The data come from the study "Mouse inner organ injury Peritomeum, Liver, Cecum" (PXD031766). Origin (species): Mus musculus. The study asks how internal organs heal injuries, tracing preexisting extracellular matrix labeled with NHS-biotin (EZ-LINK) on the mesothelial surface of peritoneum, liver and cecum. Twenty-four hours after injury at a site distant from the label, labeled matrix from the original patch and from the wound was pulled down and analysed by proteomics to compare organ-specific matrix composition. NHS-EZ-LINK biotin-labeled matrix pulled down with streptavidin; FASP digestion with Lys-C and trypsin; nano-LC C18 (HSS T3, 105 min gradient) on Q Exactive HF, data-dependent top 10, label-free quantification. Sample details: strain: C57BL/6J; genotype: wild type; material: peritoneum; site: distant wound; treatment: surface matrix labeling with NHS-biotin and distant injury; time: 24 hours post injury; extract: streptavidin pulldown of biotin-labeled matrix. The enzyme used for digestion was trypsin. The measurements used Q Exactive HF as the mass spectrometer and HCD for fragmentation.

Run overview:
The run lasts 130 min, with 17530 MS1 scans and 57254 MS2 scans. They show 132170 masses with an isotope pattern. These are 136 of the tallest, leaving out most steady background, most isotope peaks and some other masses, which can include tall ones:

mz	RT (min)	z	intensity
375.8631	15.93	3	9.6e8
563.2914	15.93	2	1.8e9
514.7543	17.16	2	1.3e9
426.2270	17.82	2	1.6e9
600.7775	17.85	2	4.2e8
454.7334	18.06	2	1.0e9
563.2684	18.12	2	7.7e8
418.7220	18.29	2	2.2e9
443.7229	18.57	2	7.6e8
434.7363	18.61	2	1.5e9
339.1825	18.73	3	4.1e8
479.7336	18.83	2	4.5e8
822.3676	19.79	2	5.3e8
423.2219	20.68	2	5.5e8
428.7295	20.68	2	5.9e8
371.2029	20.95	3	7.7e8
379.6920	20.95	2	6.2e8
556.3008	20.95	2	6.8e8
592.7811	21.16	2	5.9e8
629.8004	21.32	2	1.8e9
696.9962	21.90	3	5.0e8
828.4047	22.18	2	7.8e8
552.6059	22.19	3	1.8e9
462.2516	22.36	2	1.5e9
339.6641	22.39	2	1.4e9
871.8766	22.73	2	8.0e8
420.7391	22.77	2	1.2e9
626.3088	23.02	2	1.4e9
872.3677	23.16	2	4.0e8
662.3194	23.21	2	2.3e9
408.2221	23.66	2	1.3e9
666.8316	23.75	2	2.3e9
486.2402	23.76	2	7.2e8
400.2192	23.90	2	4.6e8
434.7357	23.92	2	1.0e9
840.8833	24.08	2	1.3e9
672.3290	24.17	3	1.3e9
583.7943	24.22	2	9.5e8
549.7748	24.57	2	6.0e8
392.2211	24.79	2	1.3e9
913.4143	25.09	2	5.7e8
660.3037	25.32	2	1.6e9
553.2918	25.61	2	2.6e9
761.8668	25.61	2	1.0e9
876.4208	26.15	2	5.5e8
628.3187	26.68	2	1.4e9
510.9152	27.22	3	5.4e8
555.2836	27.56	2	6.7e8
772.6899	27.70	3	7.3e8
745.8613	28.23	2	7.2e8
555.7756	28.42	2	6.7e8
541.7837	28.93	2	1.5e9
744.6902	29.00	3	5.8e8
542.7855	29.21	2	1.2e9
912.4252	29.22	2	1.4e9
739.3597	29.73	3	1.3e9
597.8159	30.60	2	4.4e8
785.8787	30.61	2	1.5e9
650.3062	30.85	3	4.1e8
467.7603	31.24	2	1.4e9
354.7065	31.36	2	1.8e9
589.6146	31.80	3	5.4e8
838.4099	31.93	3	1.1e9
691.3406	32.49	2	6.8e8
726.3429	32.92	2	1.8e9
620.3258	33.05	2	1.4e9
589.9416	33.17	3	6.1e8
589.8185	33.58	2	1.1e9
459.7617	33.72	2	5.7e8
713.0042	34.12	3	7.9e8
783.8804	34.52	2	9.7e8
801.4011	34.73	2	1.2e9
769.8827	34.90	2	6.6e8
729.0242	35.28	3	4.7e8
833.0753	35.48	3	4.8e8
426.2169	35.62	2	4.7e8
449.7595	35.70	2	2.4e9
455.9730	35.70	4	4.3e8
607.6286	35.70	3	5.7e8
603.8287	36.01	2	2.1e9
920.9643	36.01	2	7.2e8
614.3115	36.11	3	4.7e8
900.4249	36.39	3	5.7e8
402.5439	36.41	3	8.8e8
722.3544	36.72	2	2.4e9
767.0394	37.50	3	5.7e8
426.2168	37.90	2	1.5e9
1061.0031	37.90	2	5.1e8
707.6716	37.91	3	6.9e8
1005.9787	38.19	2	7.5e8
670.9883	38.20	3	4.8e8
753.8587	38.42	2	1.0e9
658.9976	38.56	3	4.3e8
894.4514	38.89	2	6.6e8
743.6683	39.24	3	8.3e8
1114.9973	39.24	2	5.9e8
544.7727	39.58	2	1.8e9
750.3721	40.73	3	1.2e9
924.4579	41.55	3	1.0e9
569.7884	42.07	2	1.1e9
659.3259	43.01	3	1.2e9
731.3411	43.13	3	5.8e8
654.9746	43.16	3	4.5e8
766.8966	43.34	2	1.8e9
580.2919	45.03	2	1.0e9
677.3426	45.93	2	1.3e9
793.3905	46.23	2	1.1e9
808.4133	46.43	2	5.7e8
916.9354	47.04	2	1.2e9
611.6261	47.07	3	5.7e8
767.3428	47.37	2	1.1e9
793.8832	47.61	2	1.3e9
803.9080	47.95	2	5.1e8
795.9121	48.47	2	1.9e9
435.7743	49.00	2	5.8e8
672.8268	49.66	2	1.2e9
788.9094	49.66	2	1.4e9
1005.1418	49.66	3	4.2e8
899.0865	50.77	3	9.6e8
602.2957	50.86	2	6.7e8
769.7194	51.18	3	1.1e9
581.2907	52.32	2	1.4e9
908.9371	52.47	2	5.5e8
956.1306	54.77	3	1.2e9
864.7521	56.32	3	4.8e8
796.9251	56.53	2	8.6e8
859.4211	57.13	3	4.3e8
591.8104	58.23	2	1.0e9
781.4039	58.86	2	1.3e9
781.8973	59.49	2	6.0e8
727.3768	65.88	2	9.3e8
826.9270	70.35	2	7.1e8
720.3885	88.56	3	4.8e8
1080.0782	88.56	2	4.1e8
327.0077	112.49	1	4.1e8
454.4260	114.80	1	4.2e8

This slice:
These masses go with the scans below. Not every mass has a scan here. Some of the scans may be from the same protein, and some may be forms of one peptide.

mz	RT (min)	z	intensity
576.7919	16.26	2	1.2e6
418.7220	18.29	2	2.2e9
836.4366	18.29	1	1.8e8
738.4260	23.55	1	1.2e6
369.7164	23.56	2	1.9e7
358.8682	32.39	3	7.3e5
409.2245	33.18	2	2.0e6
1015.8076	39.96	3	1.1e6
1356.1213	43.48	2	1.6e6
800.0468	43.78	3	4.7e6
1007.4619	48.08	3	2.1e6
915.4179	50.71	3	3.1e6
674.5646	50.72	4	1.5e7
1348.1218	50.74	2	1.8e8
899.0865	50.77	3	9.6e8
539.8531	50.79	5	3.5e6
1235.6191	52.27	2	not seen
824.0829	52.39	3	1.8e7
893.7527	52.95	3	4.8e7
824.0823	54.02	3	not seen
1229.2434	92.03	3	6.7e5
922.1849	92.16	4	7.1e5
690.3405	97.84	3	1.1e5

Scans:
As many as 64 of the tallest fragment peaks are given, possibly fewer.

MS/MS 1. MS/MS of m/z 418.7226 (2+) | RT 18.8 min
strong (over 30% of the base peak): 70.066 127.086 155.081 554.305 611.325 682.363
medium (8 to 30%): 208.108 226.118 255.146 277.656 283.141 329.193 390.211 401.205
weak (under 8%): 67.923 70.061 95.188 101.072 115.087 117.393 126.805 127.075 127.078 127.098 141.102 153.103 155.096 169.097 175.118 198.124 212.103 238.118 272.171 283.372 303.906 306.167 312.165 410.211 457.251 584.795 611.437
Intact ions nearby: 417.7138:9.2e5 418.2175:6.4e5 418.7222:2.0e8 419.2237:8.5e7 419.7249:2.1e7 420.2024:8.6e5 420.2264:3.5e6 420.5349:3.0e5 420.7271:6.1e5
Potential peptides: {"GPAGPQGPR": 0.99}
From: Collagen alpha-1(I) chain (Col1a1, P11087)
Peak annotations: 175.118 (y1 +R) | 272.171 (y2 +P) | 329.193 (y3 +G) | 457.251 (y4 +Q) | 554.305 (y5 +P) | 277.656 (y5(2+)) | 611.325 (y6 +G) | 306.167 (y6(2+)) | 682.363 (y7 +A) | 390.211 (y8(2+) +P) | 155.081 (b2 +GP) | 226.118 (b3 +A) | 283.141 (b4 +G) | 255.146 (y2-NH3) | 312.165 (y3-NH3) | 208.108 (b3-H2O) | 127.086 (a2) | 198.124 (a3) | 410.211 (prec-NH3(2+)) | 141.102 (int PA-CO) | 169.097 (int PA) | 70.066 (immonium P) | 101.072 (immonium Q)

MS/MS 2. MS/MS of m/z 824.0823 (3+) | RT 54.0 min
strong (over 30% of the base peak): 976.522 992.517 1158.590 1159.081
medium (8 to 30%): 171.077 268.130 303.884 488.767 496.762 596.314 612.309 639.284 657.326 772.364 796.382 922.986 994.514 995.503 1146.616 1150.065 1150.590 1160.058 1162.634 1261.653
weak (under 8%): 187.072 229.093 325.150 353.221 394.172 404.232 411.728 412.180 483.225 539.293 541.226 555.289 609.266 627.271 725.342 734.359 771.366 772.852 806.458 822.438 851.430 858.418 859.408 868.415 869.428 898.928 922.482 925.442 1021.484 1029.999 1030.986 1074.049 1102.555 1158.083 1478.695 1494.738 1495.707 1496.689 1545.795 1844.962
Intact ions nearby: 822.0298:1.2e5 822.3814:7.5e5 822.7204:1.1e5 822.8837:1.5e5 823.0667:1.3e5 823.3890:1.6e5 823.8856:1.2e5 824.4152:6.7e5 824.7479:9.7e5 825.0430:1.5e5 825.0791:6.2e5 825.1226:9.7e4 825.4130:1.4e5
Potential peptides: {"GPP[+15.9949]GSAGSP[+15.9949]GKDGLNGLP[+15.9949]GPIGPP[+15.9949]GPR": 0.20, "GP[+15.9949]PGSAGSP[+15.9949]GKDGLNGLP[+15.9949]GPIGPP[+15.9949]GPR": 0.15, "GPP[+15.9949]GSAGSP[+15.9949]GKDGLNGLPGPIGP[+15.9949]P[+15.9949]GPR": 0.05, "GPP[+15.9949]GSAGSP[+15.9949]GKDGLNGLPGPIGPP[+15.9949]GP[+15.9949]R": 0.05, "none of these": 0.55}
The peaks do not settle the modification site.
From: Collagen alpha-1(I) chain (Col1a1, P11087), if the peptide is right
Peak annotations, assuming the first: 539.293 (y5) | 596.314 (y6 +G) | 806.458 (y8 +PI) | 976.522 (y10 +P[+15.9949]G) | 488.767 (y10(2+)) | 1146.616 (y12 +GL) | 1545.795 (y16) | 922.482 (y19(2+) +P[+15.9949]GK) | 994.514 (y21(2+) +GS) | 1158.590 (y25(2+)) | 268.130 (b3 +GPP[+15.9949]) | 325.150 (b4 +G) | 412.180 (b5 +S) | 483.225 (b6 +A) | 627.271 (b8 +GS) | 925.442 (b11 +P[+15.9949]GK) | 1494.738 (b17) | 1150.065 (y25-NH3(2+)) | 394.172 (b5-H2O) | 609.266 (b8-H2O) | 1159.081 (y25(2+) iso1)

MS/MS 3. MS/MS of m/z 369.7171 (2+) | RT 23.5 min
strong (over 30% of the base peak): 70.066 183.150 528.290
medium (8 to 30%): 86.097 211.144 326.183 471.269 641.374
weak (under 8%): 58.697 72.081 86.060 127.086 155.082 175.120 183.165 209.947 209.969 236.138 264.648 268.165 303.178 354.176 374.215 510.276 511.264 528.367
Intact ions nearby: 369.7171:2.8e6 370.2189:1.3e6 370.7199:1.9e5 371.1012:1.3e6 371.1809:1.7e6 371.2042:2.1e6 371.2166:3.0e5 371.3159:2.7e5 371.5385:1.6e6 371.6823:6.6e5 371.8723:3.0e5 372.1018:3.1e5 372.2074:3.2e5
Potential peptides: {"PIGPAGAR": 0.98}
From: Collagen alpha-1(I) chain (Col1a1, P11087)
Peak annotations: 175.120 (y1 +R) | 303.178 (y3 +GA) | 374.215 (y4 +A) | 471.269 (y5 +P) | 236.138 (y5(2+)) | 528.290 (y6 +G) | 264.648 (y6(2+)) | 641.374 (y7 +I) | 211.144 (b2 +PI) | 268.165 (b3 +G) | 511.264 (y6-NH3) | 183.150 (a2) | 127.086 (int GP-CO) | 155.082 (int GP) | 70.066 (immonium P) | 86.097 (immonium L/I)

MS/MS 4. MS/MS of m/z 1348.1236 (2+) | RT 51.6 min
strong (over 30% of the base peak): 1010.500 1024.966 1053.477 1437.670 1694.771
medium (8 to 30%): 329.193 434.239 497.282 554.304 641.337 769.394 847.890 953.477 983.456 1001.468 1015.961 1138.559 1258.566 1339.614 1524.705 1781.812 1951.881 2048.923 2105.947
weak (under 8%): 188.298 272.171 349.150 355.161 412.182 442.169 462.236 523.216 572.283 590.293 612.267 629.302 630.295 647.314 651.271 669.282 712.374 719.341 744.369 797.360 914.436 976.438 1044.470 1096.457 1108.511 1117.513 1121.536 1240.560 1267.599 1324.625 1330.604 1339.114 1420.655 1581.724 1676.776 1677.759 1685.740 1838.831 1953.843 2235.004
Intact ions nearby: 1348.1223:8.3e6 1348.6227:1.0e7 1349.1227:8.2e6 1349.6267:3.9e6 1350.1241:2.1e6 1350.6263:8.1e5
Potential peptides: {"GFSGLQGPP[+15.9949]GSP[+15.9949]GSP[+15.9949]GEQGPSGASGPAGPR": 0.90}
From: Collagen alpha-1(I) chain (Col1a1, P11087)
Peak annotations: 272.171 (y2 +PR) | 329.193 (y3 +G) | 497.282 (y5 +PA) | 554.304 (y6 +G) | 641.337 (y7 +S) | 712.374 (y8 +A) | 769.394 (y9 +G) | 953.477 (y11 +PS) | 1010.500 (y12 +G) | 1138.559 (y13 +Q) | 1267.599 (y14 +E) | 1324.625 (y15 +G) | 1437.670 (y16 +P[+15.9949]) | 719.341 (y16(2+)) | 1524.705 (y17 +S) | 1581.724 (y18 +G) | 1694.771 (y19 +P[+15.9949]) | 847.890 (y19(2+)) | 1781.812 (y20 +S) | 1838.831 (y21 +G) | 1951.881 (y22 +P[+15.9949]) | 976.438 (y22(2+)) | 2048.923 (y23 +P) | 1024.966 (y23(2+)) | 2105.947 (y24 +G) | 1053.477 (y24(2+)) | 1117.513 (y25(2+) +Q) | 349.150 (b4) | 462.236 (b5 +L) | 590.293 (b6 +Q) | 647.314 (b7 +G) | 744.369 (b8 +P) | 914.436 (b10 +P[+15.9949]G) | 1001.468 (b11 +S) | 1258.566 (b14 +P[+15.9949]GS) | 1685.740 (b18) | 1121.536 (y13-NH3) | 1420.655 (y16-NH3) | 1677.759 (y19-NH3) | 1015.961 (y23-H2O(2+)) | 1044.470 (y24-H2O(2+)) | 1108.511 (y25-H2O(2+)) | 572.283 (b6-H2O) | 629.302 (b7-H2O) | 983.456 (b11-H2O) | 1240.560 (b14-H2O) | 434.239 (a5) | 1339.114 (prec-H2O(2+)) | 1339.614 (prec-NH3(2+)) | 355.161 (int PP[+15.9949]GS) | 412.182 (int EQGP)

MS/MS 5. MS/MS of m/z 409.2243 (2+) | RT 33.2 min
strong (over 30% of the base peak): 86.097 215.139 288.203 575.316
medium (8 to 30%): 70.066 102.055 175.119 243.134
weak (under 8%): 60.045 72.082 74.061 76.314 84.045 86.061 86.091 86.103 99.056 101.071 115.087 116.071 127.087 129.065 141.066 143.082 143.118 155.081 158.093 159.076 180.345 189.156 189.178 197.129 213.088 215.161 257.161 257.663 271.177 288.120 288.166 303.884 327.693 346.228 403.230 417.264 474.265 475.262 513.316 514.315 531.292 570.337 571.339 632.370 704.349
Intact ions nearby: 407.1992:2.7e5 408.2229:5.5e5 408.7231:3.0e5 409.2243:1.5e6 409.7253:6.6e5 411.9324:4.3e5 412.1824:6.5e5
Potential peptides: {"LETADLR": 0.99}
From: Laminin subunit alpha-2 (Lama2, Q60675)
Peak annotations: 175.119 (y1 +R) | 288.203 (y2 +L) | 403.230 (y3 +D) | 474.265 (y4 +A) | 575.316 (y5 +T) | 243.134 (b2 +LE) | 158.093 (y1-NH3) | 271.177 (y2-NH3) | 215.139 (a2) | 288.120 (int TAD) | 74.061 (immonium T) | 84.045 (immonium E-H2O) | 86.097 (immonium L/I) | 102.055 (immonium E)

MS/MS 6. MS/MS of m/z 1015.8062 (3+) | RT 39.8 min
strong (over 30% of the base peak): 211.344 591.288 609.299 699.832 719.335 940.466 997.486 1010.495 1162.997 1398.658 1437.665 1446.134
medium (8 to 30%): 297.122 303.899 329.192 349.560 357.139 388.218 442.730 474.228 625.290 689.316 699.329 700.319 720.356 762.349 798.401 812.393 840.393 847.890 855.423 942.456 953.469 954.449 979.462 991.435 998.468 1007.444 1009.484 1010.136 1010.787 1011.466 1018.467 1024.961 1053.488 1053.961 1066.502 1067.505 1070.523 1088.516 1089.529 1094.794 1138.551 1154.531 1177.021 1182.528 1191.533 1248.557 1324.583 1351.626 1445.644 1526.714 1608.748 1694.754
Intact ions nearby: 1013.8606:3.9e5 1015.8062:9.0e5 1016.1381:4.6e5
Potential peptides: {"GHRGFSGLQGPP[+15.9949]GSP[+15.9949]GSP[+15.9949]GEQGPSGASGPAGPR": 0.35, "none of these": 0.65}
From: Collagen alpha-1(I) chain (Col1a1, P11087), if the peptide is right
Peak annotations: 329.192 (y3 +GPR) | 953.469 (y11) | 1010.495 (y12 +G) | 1138.551 (y13 +Q) | 1437.665 (y16 +P[+15.9949]GE) | 719.335 (y16(2+)) | 1694.754 (y19 +P[+15.9949]GS) | 847.890 (y19(2+)) | 1024.961 (y23(2+)) | 1053.488 (y24(2+) +G) | 699.329 (b7) | 940.466 (b9 +LQ) | 997.486 (b10 +G) | 1351.626 (b14) | 1608.748 (b17 +P[+15.9949]GS) | 954.449 (b20(2+) +P[+15.9949]GE) | 1018.467 (b21(2+) +Q) | 625.290 (b6-NH3) | 979.462 (b10-H2O) | 1010.136 (prec-NH3(3+))

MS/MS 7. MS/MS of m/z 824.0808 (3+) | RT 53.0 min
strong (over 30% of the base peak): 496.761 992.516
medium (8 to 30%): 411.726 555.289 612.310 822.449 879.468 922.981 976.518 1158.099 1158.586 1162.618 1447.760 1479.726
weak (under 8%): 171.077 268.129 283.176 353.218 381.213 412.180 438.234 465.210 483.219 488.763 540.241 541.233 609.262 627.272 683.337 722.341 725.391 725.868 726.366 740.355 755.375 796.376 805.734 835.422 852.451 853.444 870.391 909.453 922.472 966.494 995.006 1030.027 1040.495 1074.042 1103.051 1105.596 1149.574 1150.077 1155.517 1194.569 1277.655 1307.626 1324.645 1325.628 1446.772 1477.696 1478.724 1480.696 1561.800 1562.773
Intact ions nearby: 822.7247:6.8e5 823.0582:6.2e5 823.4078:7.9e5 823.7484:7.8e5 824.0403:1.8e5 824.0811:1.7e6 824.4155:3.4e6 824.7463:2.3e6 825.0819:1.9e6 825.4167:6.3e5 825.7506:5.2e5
Potential peptides: {"GPP[+15.9949]GSAGSPGKDGLNGLP[+15.9949]GPIGP[+15.9949]P[+15.9949]GPR": 0.35, "GPP[+15.9949]GSAGSPGKDGLNGLP[+15.9949]GPIGPP[+15.9949]GP[+15.9949]R": 0.35, "none of these": 0.30}
The peaks do not settle the modification site.
From: Collagen alpha-1(I) chain (Col1a1, P11087), if the peptide is right
Peak annotations, assuming the first: 555.289 (y5) | 612.310 (y6 +G) | 725.391 (y7 +I) | 822.449 (y8 +P) | 411.726 (y8(2+)) | 879.468 (y9 +G) | 992.516 (y10 +P[+15.9949]) | 496.761 (y10(2+)) | 1105.596 (y11 +L) | 1162.618 (y12 +G) | 1446.772 (y15 +GLN) | 1561.800 (y16 +D) | 922.472 (y19(2+) +PGK) | 1030.027 (y22(2+) +AGS) | 1158.586 (y25(2+) +P[+15.9949]GS) | 268.129 (b3 +GPP[+15.9949]) | 412.180 (b5 +GS) | 483.219 (b6 +A) | 540.241 (b7 +G) | 627.272 (b8 +S) | 909.453 (b11 +PGK) | 1194.569 (b14 +DGL) | 1478.724 (b17 +NGL) | 1149.574 (y25-H2O(2+)) | 1150.077 (y25-NH3(2+)) | 465.210 (b6-H2O) | 609.262 (b8-H2O) | 171.077 (int P[+15.9949]G) | 283.176 (int PGK) | 381.213 (int LP[+15.9949]GP) | 438.234 (int P[+15.9949]GPIG) | 922.981 (y19(2+) iso1) | 1479.726 (b17 iso1)

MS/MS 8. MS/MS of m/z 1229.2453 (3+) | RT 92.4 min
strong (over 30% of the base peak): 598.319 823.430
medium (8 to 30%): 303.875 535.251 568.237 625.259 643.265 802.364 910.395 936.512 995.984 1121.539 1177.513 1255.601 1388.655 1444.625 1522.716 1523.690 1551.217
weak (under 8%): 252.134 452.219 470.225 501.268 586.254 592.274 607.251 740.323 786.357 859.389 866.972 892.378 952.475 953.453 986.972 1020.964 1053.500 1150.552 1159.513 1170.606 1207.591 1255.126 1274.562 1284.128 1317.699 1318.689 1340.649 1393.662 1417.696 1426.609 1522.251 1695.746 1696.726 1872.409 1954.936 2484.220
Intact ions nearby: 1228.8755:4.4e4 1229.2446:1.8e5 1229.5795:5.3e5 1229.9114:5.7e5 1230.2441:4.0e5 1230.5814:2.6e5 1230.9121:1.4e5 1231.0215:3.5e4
Potential peptides: {"TGDSGPAGPP[+15.9949]GPP[+15.9949]GPP[+15.9949]GPPGPPSGGYDFSFLPQPPQEK": 0.35, "none of these": 0.65}
From: Collagen alpha-1(I) chain (Col1a1, P11087), if the peptide is right
Peak annotations: 501.268 (y4) | 598.319 (y5 +P) | 823.430 (y7 +PQ) | 936.512 (y8 +L) | 1170.606 (y10 +SF) | 1317.699 (y11 +F) | 995.984 (y18(2+)) | 1121.539 (y21(2+) +PPG) | 1255.126 (y24(2+) +PP[+15.9949]G) | 1388.655 (y27(2+) +PP[+15.9949]G) | 1522.251 (y30(2+) +PP[+15.9949]G) | 586.254 (b7) | 643.265 (b8 +G) | 740.323 (b9 +P) | 910.395 (b11 +P[+15.9949]G) | 1177.513 (b14 +PP[+15.9949]G) | 1274.562 (b15 +P) | 1444.625 (b17 +P[+15.9949]G) | 1695.746 (b20 +PPG) | 986.972 (y18-H2O(2+)) | 568.237 (b7-H2O) | 625.259 (b8-H2O) | 892.378 (b11-H2O) | 1159.513 (b14-H2O) | 1426.609 (b17-H2O) | 1523.690 (b18-H2O) | 252.134 (int GPP) | 535.251 (int PP[+15.9949]GPP[+15.9949]G)

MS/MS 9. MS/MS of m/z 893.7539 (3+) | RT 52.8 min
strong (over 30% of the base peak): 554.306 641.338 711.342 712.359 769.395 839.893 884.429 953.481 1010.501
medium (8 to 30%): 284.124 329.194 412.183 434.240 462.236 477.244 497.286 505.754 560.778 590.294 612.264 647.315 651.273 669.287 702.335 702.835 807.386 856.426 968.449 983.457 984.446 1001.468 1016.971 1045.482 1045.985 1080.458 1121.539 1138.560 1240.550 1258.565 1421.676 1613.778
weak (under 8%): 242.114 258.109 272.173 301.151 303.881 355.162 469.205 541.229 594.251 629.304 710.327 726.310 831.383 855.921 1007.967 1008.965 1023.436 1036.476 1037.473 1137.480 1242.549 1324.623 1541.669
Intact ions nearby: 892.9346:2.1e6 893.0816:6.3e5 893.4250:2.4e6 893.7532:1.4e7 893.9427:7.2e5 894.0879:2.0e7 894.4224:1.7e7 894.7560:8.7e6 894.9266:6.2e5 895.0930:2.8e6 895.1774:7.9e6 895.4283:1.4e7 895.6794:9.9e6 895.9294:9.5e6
Relative to scan 4, this peptide measures about 15.99 Da lighter. Recurring here: that scan's y5, y6, y7, y9, y11, y12, y13 and y15. Moved by the same mass, divided by the ion's charge: that scan's y16 to 1421.676, y16(2+) to 711.342, y19(2+) to 839.893, y22(2+) to 968.449, y23(2+) to 1016.971.
Potential peptides: {"GFSGLQGPP[+15.9949]GSP[+15.9949]GSPGEQGPSGASGPAGPR": 0.70, "none of these": 0.30}
From: Collagen alpha-1(I) chain (Col1a1, P11087), if the peptide is right
Peak annotations: 272.173 (y2 +PR) | 329.194 (y3 +G) | 497.286 (y5 +PA) | 554.306 (y6 +G) | 641.338 (y7 +S) | 769.395 (y9 +GA) | 856.426 (y10 +S) | 953.481 (y11 +P) | 477.244 (y11(2+)) | 1010.501 (y12 +G) | 505.754 (y12(2+)) | 1138.560 (y13 +Q) | 1324.623 (y15 +GE) | 1421.676 (y16 +P) | 711.342 (y16(2+)) | 839.893 (y19(2+) +P[+15.9949]GS) | 968.449 (y22(2+) +P[+15.9949]GS) | 1016.971 (y23(2+) +P) | 1045.482 (y24(2+) +G) | 462.236 (b5) | 590.294 (b6 +Q) | 647.315 (b7 +G) | 1001.468 (b11) | 1258.565 (b14 +P[+15.9949]GS) | 1121.539 (y13-NH3) | 560.778 (y13-H2O(2+)) | 702.335 (y16-H2O(2+)) | 702.835 (y16-NH3(2+)) | 831.383 (y19-NH3(2+)) | 1007.967 (y23-H2O(2+)) | 1036.476 (y24-H2O(2+)) | 629.304 (b7-H2O) | 983.457 (b11-H2O) | 984.446 (b11-NH3) | 1240.550 (b14-H2O) | 434.240 (a5) | 242.114 (int GSP) | 258.109 (int EQ) | 284.124 (int PGE) | 355.162 (int PP[+15.9949]GS) | 412.183 (int PGEQ) | 469.205 (int PGEQG) | 541.229 (int P[+15.9949]GSPGE) | 1045.985 (y24(2+) iso1)

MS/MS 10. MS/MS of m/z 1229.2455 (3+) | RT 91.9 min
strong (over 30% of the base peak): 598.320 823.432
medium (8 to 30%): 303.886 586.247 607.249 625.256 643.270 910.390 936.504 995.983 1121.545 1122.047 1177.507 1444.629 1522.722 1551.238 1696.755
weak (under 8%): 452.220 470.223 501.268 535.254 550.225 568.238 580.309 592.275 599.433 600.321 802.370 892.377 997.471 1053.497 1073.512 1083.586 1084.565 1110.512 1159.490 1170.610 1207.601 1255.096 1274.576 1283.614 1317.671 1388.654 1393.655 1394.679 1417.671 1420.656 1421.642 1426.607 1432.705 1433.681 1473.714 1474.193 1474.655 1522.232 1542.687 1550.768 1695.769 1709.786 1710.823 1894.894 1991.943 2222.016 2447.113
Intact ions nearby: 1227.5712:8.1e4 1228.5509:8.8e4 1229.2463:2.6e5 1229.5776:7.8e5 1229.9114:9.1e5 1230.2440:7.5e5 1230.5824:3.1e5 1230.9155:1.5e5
Potential peptides: {"TGDSGPAGPP[+15.9949]GPP[+15.9949]GPP[+15.9949]GPPGPPSGGYDFSFLPQPPQEK": 0.35, "none of these": 0.65}
From: Collagen alpha-1(I) chain (Col1a1, P11087), if the peptide is right
Peak annotations: 501.268 (y4) | 598.320 (y5 +P) | 823.432 (y7 +PQ) | 936.504 (y8 +L) | 1083.586 (y9 +F) | 1170.610 (y10 +S) | 1317.671 (y11 +F) | 1432.705 (y12 +D) | 1709.786 (y15 +GGY) | 995.983 (y18(2+) +PPS) | 1121.545 (y21(2+) +PPG) | 1255.096 (y24(2+) +PP[+15.9949]G) | 1283.614 (y25(2+) +G) | 1388.654 (y27(2+) +PP[+15.9949]) | 1473.714 (y29(2+) +P[+15.9949]G) | 1522.232 (y30(2+) +P) | 1550.768 (y31(2+) +G) | 586.247 (b7) | 643.270 (b8 +G) | 910.390 (b11 +PP[+15.9949]G) | 1177.507 (b14 +PP[+15.9949]G) | 1274.576 (b15 +P) | 1444.629 (b17 +P[+15.9949]G) | 1695.769 (b20 +PPG) | 580.309 (y5-H2O) | 568.238 (b7-H2O) | 625.256 (b8-H2O) | 892.377 (b11-H2O) | 1159.490 (b14-H2O) | 1426.607 (b17-H2O) | 535.254 (int PP[+15.9949]GPP[+15.9949]G) | 1122.047 (y21(2+) iso1) | 1522.722 (y30(2+) iso1)

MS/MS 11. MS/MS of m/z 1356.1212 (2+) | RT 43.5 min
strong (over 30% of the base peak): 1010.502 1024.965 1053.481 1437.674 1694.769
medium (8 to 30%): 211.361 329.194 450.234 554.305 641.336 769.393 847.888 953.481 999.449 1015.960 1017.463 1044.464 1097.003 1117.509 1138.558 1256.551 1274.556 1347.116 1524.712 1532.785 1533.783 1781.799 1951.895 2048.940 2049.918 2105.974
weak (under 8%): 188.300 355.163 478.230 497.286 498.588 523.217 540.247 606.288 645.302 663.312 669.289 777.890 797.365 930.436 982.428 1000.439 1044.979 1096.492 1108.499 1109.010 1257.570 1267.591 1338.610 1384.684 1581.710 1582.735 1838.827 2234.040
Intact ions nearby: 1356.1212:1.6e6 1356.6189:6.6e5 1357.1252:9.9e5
Potential peptides: no peptide assigned

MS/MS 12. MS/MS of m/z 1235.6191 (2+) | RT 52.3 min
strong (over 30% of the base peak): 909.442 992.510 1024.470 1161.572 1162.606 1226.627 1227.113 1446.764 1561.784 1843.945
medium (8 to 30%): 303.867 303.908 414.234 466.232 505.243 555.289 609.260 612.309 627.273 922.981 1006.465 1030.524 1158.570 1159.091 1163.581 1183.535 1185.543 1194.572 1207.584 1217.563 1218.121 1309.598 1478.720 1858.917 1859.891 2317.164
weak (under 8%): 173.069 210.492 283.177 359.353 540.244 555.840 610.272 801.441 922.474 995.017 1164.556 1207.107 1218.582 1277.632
Potential peptides: {"GPP[+15.9949]GSAGSPGKDGLNGLP[+15.9949]GPIGP[+15.9949]P[+15.9949]GPR": 0.15, "GPP[+15.9949]GSAGSPGKDGLNGLP[+15.9949]GPIGPP[+15.9949]GP[+15.9949]R": 0.15, "none of these": 0.70}
The peaks do not settle the modification site.
From: Collagen alpha-1(I) chain (Col1a1, P11087), if the peptide is right
Peak annotations, assuming the first: 555.289 (y5) | 612.309 (y6 +G) | 992.510 (y10) | 1162.606 (y12 +GL) | 1446.764 (y15 +GLN) | 1561.784 (y16 +D) | 1843.945 (y19 +PGK) | 922.474 (y19(2+)) | 1158.570 (y25(2+)) | 1207.107 (y26(2+) +P) | 540.244 (b7) | 627.273 (b8 +S) | 909.442 (b11 +PGK) | 1024.470 (b12 +D) | 1194.572 (b14 +GL) | 1478.720 (b17 +NGL) | 1858.917 (b21) | 609.260 (b8-H2O) | 1006.465 (b12-H2O) | 1226.627 (prec-H2O(2+)) | 1227.113 (prec-NH3(2+)) | 283.177 (int PGK) | 414.234 (int KDGL)

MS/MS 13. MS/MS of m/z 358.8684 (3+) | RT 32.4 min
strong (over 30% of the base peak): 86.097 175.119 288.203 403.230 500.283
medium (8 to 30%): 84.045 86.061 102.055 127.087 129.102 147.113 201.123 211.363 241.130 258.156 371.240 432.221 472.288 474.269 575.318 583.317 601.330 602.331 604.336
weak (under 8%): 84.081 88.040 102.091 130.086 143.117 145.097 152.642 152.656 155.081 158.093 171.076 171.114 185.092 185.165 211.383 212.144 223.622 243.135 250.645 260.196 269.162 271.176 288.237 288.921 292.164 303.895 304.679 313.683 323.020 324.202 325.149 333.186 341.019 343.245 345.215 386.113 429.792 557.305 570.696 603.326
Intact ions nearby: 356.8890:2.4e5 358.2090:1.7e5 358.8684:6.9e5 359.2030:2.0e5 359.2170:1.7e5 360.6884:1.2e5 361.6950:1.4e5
Relative to scan 5, this peptide measures about 257.15 Da heavier. Recurring here: that scan's y1, y2, y3, y4 and y5. Shifted by that mass: scan 5's b2 to 500.283 (b4 here).
Potential peptides: {"TRLETADLR": 0.99}
From: Laminin subunit alpha-2 (Lama2, Q60675)
Peak annotations: 175.119 (y1 +R) | 288.203 (y2 +L) | 403.230 (y3 +D) | 474.269 (y4 +A) | 575.318 (y5 +T) | 258.156 (b2 +TR) | 371.240 (b3 +L) | 500.283 (b4 +E) | 250.645 (b4(2+)) | 601.330 (b5 +T) | 158.093 (y1-NH3) | 271.176 (y2-NH3) | 557.305 (y5-H2O) | 241.130 (b2-NH3) | 583.317 (b5-H2O) | 292.164 (b5-H2O(2+)) | 343.245 (a3) | 472.288 (a4) | 243.135 (int LE) | 84.045 (immonium E-H2O) | 86.097 (immonium L/I) | 88.040 (immonium D) | 102.055 (immonium E)

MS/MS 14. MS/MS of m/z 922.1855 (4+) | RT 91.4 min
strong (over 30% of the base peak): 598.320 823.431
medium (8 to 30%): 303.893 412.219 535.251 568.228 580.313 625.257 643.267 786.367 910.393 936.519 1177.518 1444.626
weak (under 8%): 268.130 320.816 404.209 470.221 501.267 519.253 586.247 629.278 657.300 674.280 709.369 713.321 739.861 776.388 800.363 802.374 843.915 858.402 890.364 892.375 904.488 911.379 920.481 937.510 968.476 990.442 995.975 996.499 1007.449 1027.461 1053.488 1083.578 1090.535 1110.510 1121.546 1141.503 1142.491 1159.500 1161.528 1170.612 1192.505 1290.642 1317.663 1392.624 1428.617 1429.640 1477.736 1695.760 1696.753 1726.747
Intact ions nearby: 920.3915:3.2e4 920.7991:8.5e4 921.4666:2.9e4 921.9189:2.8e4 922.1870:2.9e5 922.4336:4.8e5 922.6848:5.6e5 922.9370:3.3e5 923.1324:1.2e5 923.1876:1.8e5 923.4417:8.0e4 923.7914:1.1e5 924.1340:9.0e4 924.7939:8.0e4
Potential peptides: {"TGDSGPAGP[+15.9949]PGPP[+15.9949]GPP[+15.9949]GPPGPPSGGYDFSFLPQPPQEK": 0.20, "TGDSGPAGPP[+15.9949]GPP[+15.9949]GP[+15.9949]PGPPGPPSGGYDFSFLPQPPQEK": 0.20, "none of these": 0.60}
The peaks do not settle the modification site.
From: Collagen alpha-1(I) chain (Col1a1, P11087), if the peptide is right
Peak annotations, assuming the first: 404.209 (y3 +QEK) | 501.267 (y4 +P) | 598.320 (y5 +P) | 823.431 (y7 +PQ) | 412.219 (y7(2+)) | 936.519 (y8 +L) | 1083.578 (y9 +F) | 1170.612 (y10 +S) | 1317.663 (y11 +F) | 995.975 (y18(2+)) | 1121.546 (y21(2+) +PPG) | 586.247 (b7) | 643.267 (b8 +G) | 910.393 (b11 +P[+15.9949]PG) | 1007.449 (b12 +P) | 1177.518 (b14 +P[+15.9949]G) | 1444.626 (b17 +PP[+15.9949]G) | 1695.760 (b20 +PPG) | 580.313 (y5-H2O) | 568.228 (b7-H2O) | 625.257 (b8-H2O) | 892.375 (b11-H2O) | 1159.500 (b14-H2O) | 268.130 (int GP[+15.9949]P) | 519.253 (int PGPP[+15.9949]GP) | 535.251 (int P[+15.9949]PGPP[+15.9949]G) | 1696.753 (b20 iso1)

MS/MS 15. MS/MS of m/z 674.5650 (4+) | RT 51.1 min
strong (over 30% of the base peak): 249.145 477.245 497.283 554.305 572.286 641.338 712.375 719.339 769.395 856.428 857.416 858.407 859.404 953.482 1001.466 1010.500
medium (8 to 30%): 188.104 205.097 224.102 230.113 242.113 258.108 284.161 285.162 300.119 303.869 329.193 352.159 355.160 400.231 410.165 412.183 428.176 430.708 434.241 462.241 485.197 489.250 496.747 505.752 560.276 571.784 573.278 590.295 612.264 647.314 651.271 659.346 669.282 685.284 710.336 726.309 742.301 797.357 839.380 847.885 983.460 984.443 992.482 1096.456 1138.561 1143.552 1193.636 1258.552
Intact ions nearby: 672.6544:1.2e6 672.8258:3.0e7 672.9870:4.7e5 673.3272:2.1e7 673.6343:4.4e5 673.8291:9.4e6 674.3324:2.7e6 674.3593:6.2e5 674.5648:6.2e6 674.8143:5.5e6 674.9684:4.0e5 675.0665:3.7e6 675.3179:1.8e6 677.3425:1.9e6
Same neutral mass as scan 4, at another charge and at about the same time. The peaks in common include that scan's y7, y8, y9, y11, y12, y13, y16(2+) and y19(2+).
Potential peptides: {"GFSGLQGPP[+15.9949]GSP[+15.9949]GSP[+15.9949]GEQGPSGASGPAGPR": 0.70, "none of these": 0.30}
From: Collagen alpha-1(I) chain (Col1a1, P11087), if the peptide is right
Peak annotations: 329.193 (y3 +GPR) | 400.231 (y4 +A) | 497.283 (y5 +P) | 249.145 (y5(2+)) | 554.305 (y6 +G) | 641.338 (y7 +S) | 712.375 (y8 +A) | 769.395 (y9 +G) | 856.428 (y10 +S) | 953.482 (y11 +P) | 477.245 (y11(2+)) | 1010.500 (y12 +G) | 505.752 (y12(2+)) | 1138.561 (y13 +Q) | 719.339 (y16(2+) +P[+15.9949]GE) | 847.885 (y19(2+) +P[+15.9949]GS) | 205.097 (b2 +GF) | 590.295 (b6) | 647.314 (b7 +G) | 857.416 (b9 +PP[+15.9949]) | 1001.466 (b11 +GS) | 992.482 (y12-H2O) | 496.747 (y12-H2O(2+)) | 710.336 (y16-H2O(2+)) | 839.380 (y19-NH3(2+)) | 572.286 (b6-H2O) | 983.460 (b11-H2O) | 984.443 (b11-NH3) | 224.102 (int GPS-H2O) | 230.113 (int EQ-CO) | 242.113 (int GPS) | 258.108 (int EQ) | 300.119 (int P[+15.9949]GE) | 355.160 (int PP[+15.9949]GS) | 412.183 (int EQGP) | 428.176 (int P[+15.9949]GEQ) | 485.197 (int P[+15.9949]GEQG)

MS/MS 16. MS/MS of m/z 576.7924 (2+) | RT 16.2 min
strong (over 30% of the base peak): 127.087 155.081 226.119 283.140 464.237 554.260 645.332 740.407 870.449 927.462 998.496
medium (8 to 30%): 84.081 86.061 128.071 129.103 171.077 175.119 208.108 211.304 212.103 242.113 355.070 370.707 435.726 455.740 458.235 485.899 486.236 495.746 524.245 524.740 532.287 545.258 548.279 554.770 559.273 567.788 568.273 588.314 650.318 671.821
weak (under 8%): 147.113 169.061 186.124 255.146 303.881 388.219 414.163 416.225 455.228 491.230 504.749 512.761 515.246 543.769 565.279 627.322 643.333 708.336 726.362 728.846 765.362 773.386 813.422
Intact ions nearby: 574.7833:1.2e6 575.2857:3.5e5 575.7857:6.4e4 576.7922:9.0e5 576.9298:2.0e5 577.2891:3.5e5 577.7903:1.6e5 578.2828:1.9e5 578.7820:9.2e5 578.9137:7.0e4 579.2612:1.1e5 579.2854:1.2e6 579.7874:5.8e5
Relative to scan 1, the neutral mass is about 316.14 Da heavier. Recurring here: scan 1's b2, b3 and b4. Moved by the same mass, divided by the ion's charge: scan 1's y2 to 588.314 (y5 here), y3 to 645.332 (y6 here), y4 to 773.386 (y7 here), y5 to 870.449 (y8 here), y5(2+) to 435.726 (y8(2+) here).
Potential peptides: {"GPAGPQGP[+15.9949]RGDK": 0.70, "none of these": 0.30}
From: Collagen alpha-1(I) chain (Col1a1, P11087), if the peptide is right
Peak annotations: 147.113 (y1 +K) | 588.314 (y5) | 645.332 (y6 +G) | 773.386 (y7 +Q) | 870.449 (y8 +P) | 435.726 (y8(2+)) | 927.462 (y9 +G) | 464.237 (y9(2+)) | 998.496 (y10 +A) | 548.279 (y11(2+) +P) | 155.081 (b2 +GP) | 226.119 (b3 +A) | 283.140 (b4 +G) | 565.279 (b7 +PQG) | 129.103 (y1-H2O) | 458.235 (y4-NH3) | 627.322 (y6-H2O) | 455.228 (y9-H2O(2+)) | 208.108 (b3-H2O) | 491.230 (b6-NH3) | 127.087 (a2) | 255.146 (a4) | 567.788 (prec-H2O(2+)) | 568.273 (prec-NH3(2+)) | 171.077 (int GP[+15.9949]) | 84.081 (immonium K-NH3)

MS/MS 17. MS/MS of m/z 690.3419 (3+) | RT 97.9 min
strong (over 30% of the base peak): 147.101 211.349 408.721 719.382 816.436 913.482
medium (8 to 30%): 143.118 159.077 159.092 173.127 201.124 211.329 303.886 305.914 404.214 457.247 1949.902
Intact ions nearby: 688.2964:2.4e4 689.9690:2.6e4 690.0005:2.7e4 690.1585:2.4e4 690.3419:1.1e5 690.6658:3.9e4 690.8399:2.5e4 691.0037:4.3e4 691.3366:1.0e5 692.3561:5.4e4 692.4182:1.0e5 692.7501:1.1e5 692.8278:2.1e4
Potential peptides: {"SLLDGYYWSAPPPYLGNR": 0.60, "none of these": 0.40}
From: Laminin subunit alpha-2 (Lama2, Q60675), if the peptide is right
Peak annotations: 719.382 (y6) | 816.436 (y7 +P) | 408.721 (y7(2+)) | 913.482 (y8 +P) | 457.247 (y8(2+)) | 201.124 (b2 +SL) | 173.127 (a2) | 159.077 (int SA) | 159.092 (immonium W)

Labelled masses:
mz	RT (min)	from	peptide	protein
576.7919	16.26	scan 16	GPAGPQGP[+15.9949]RGDK (uncertain)	Col1a1, if the peptide is right
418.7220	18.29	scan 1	GPAGPQGPR	Col1a1
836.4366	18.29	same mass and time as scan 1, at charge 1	GPAGPQGPR	Col1a1
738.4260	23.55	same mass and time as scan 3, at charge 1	PIGPAGAR	Col1a1
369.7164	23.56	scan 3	PIGPAGAR	Col1a1
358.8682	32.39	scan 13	TRLETADLR	Lama2
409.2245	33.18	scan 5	LETADLR	Lama2
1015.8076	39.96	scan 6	GHRGFSGLQGPP[+15.9949]GSP[+15.9949]GSP[+15.9949]GEQGPSGASGPAGPR (only a guess)	Col1a1, if the peptide is right
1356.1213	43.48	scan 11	not assigned	-
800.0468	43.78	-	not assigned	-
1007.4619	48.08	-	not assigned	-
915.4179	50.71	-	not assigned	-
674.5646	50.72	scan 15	GFSGLQGPP[+15.9949]GSP[+15.9949]GSP[+15.9949]GEQGPSGASGPAGPR (uncertain)	Col1a1, if the peptide is right
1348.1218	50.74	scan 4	GFSGLQGPP[+15.9949]GSP[+15.9949]GSP[+15.9949]GEQGPSGASGPAGPR	Col1a1
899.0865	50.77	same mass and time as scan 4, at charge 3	GFSGLQGPP[+15.9949]GSP[+15.9949]GSP[+15.9949]GEQGPSGASGPAGPR	Col1a1
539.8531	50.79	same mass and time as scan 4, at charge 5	GFSGLQGPP[+15.9949]GSP[+15.9949]GSP[+15.9949]GEQGPSGASGPAGPR	Col1a1
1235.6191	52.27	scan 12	GPP[+15.9949]GSAGSPGKDGLNGLP[+15.9949]GPIGP[+15.9949]P[+15.9949]GPR (only a guess)	Col1a1, if the peptide is right
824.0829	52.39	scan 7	GPP[+15.9949]GSAGSPGKDGLNGLP[+15.9949]GPIGP[+15.9949]P[+15.9949]GPR (only a guess)	Col1a1, if the peptide is right
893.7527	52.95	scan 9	GFSGLQGPP[+15.9949]GSP[+15.9949]GSPGEQGPSGASGPAGPR (uncertain)	Col1a1, if the peptide is right
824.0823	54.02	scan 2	GPP[+15.9949]GSAGSP[+15.9949]GKDGLNGLP[+15.9949]GPIGPP[+15.9949]GPR (only a guess)	Col1a1, if the peptide is right
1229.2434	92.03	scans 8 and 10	TGDSGPAGPP[+15.9949]GPP[+15.9949]GPP[+15.9949]GPPGPPSGGYDFSFLPQPPQEK (only a guess)	Col1a1, if the peptide is right
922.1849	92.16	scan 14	TGDSGPAGP[+15.9949]PGPP[+15.9949]GPP[+15.9949]GPPGPPSGGYDFSFLPQPPQEK (only a guess)	Col1a1, if the peptide is right
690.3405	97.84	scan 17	SLLDGYYWSAPPPYLGNR (uncertain)	Lama2, if the peptide is right

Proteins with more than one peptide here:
- Scans 1, 3 and 4: 3 peptides of Collagen alpha-1(I) chain (Col1a1, P11087). These scans cover residues 1066-1082 and 1101-1130 of its 1453 residues. Scans 2, 6, 7, 8, 9, 10, 12, 14, 15 and 16 may belong here too.
- Scans 5 and 13: 2 peptides of Laminin subunit alpha-2 (Lama2, Q60675). These scans cover residues 1996-2004 of its 3118 residues. Scan 17 may belong here too.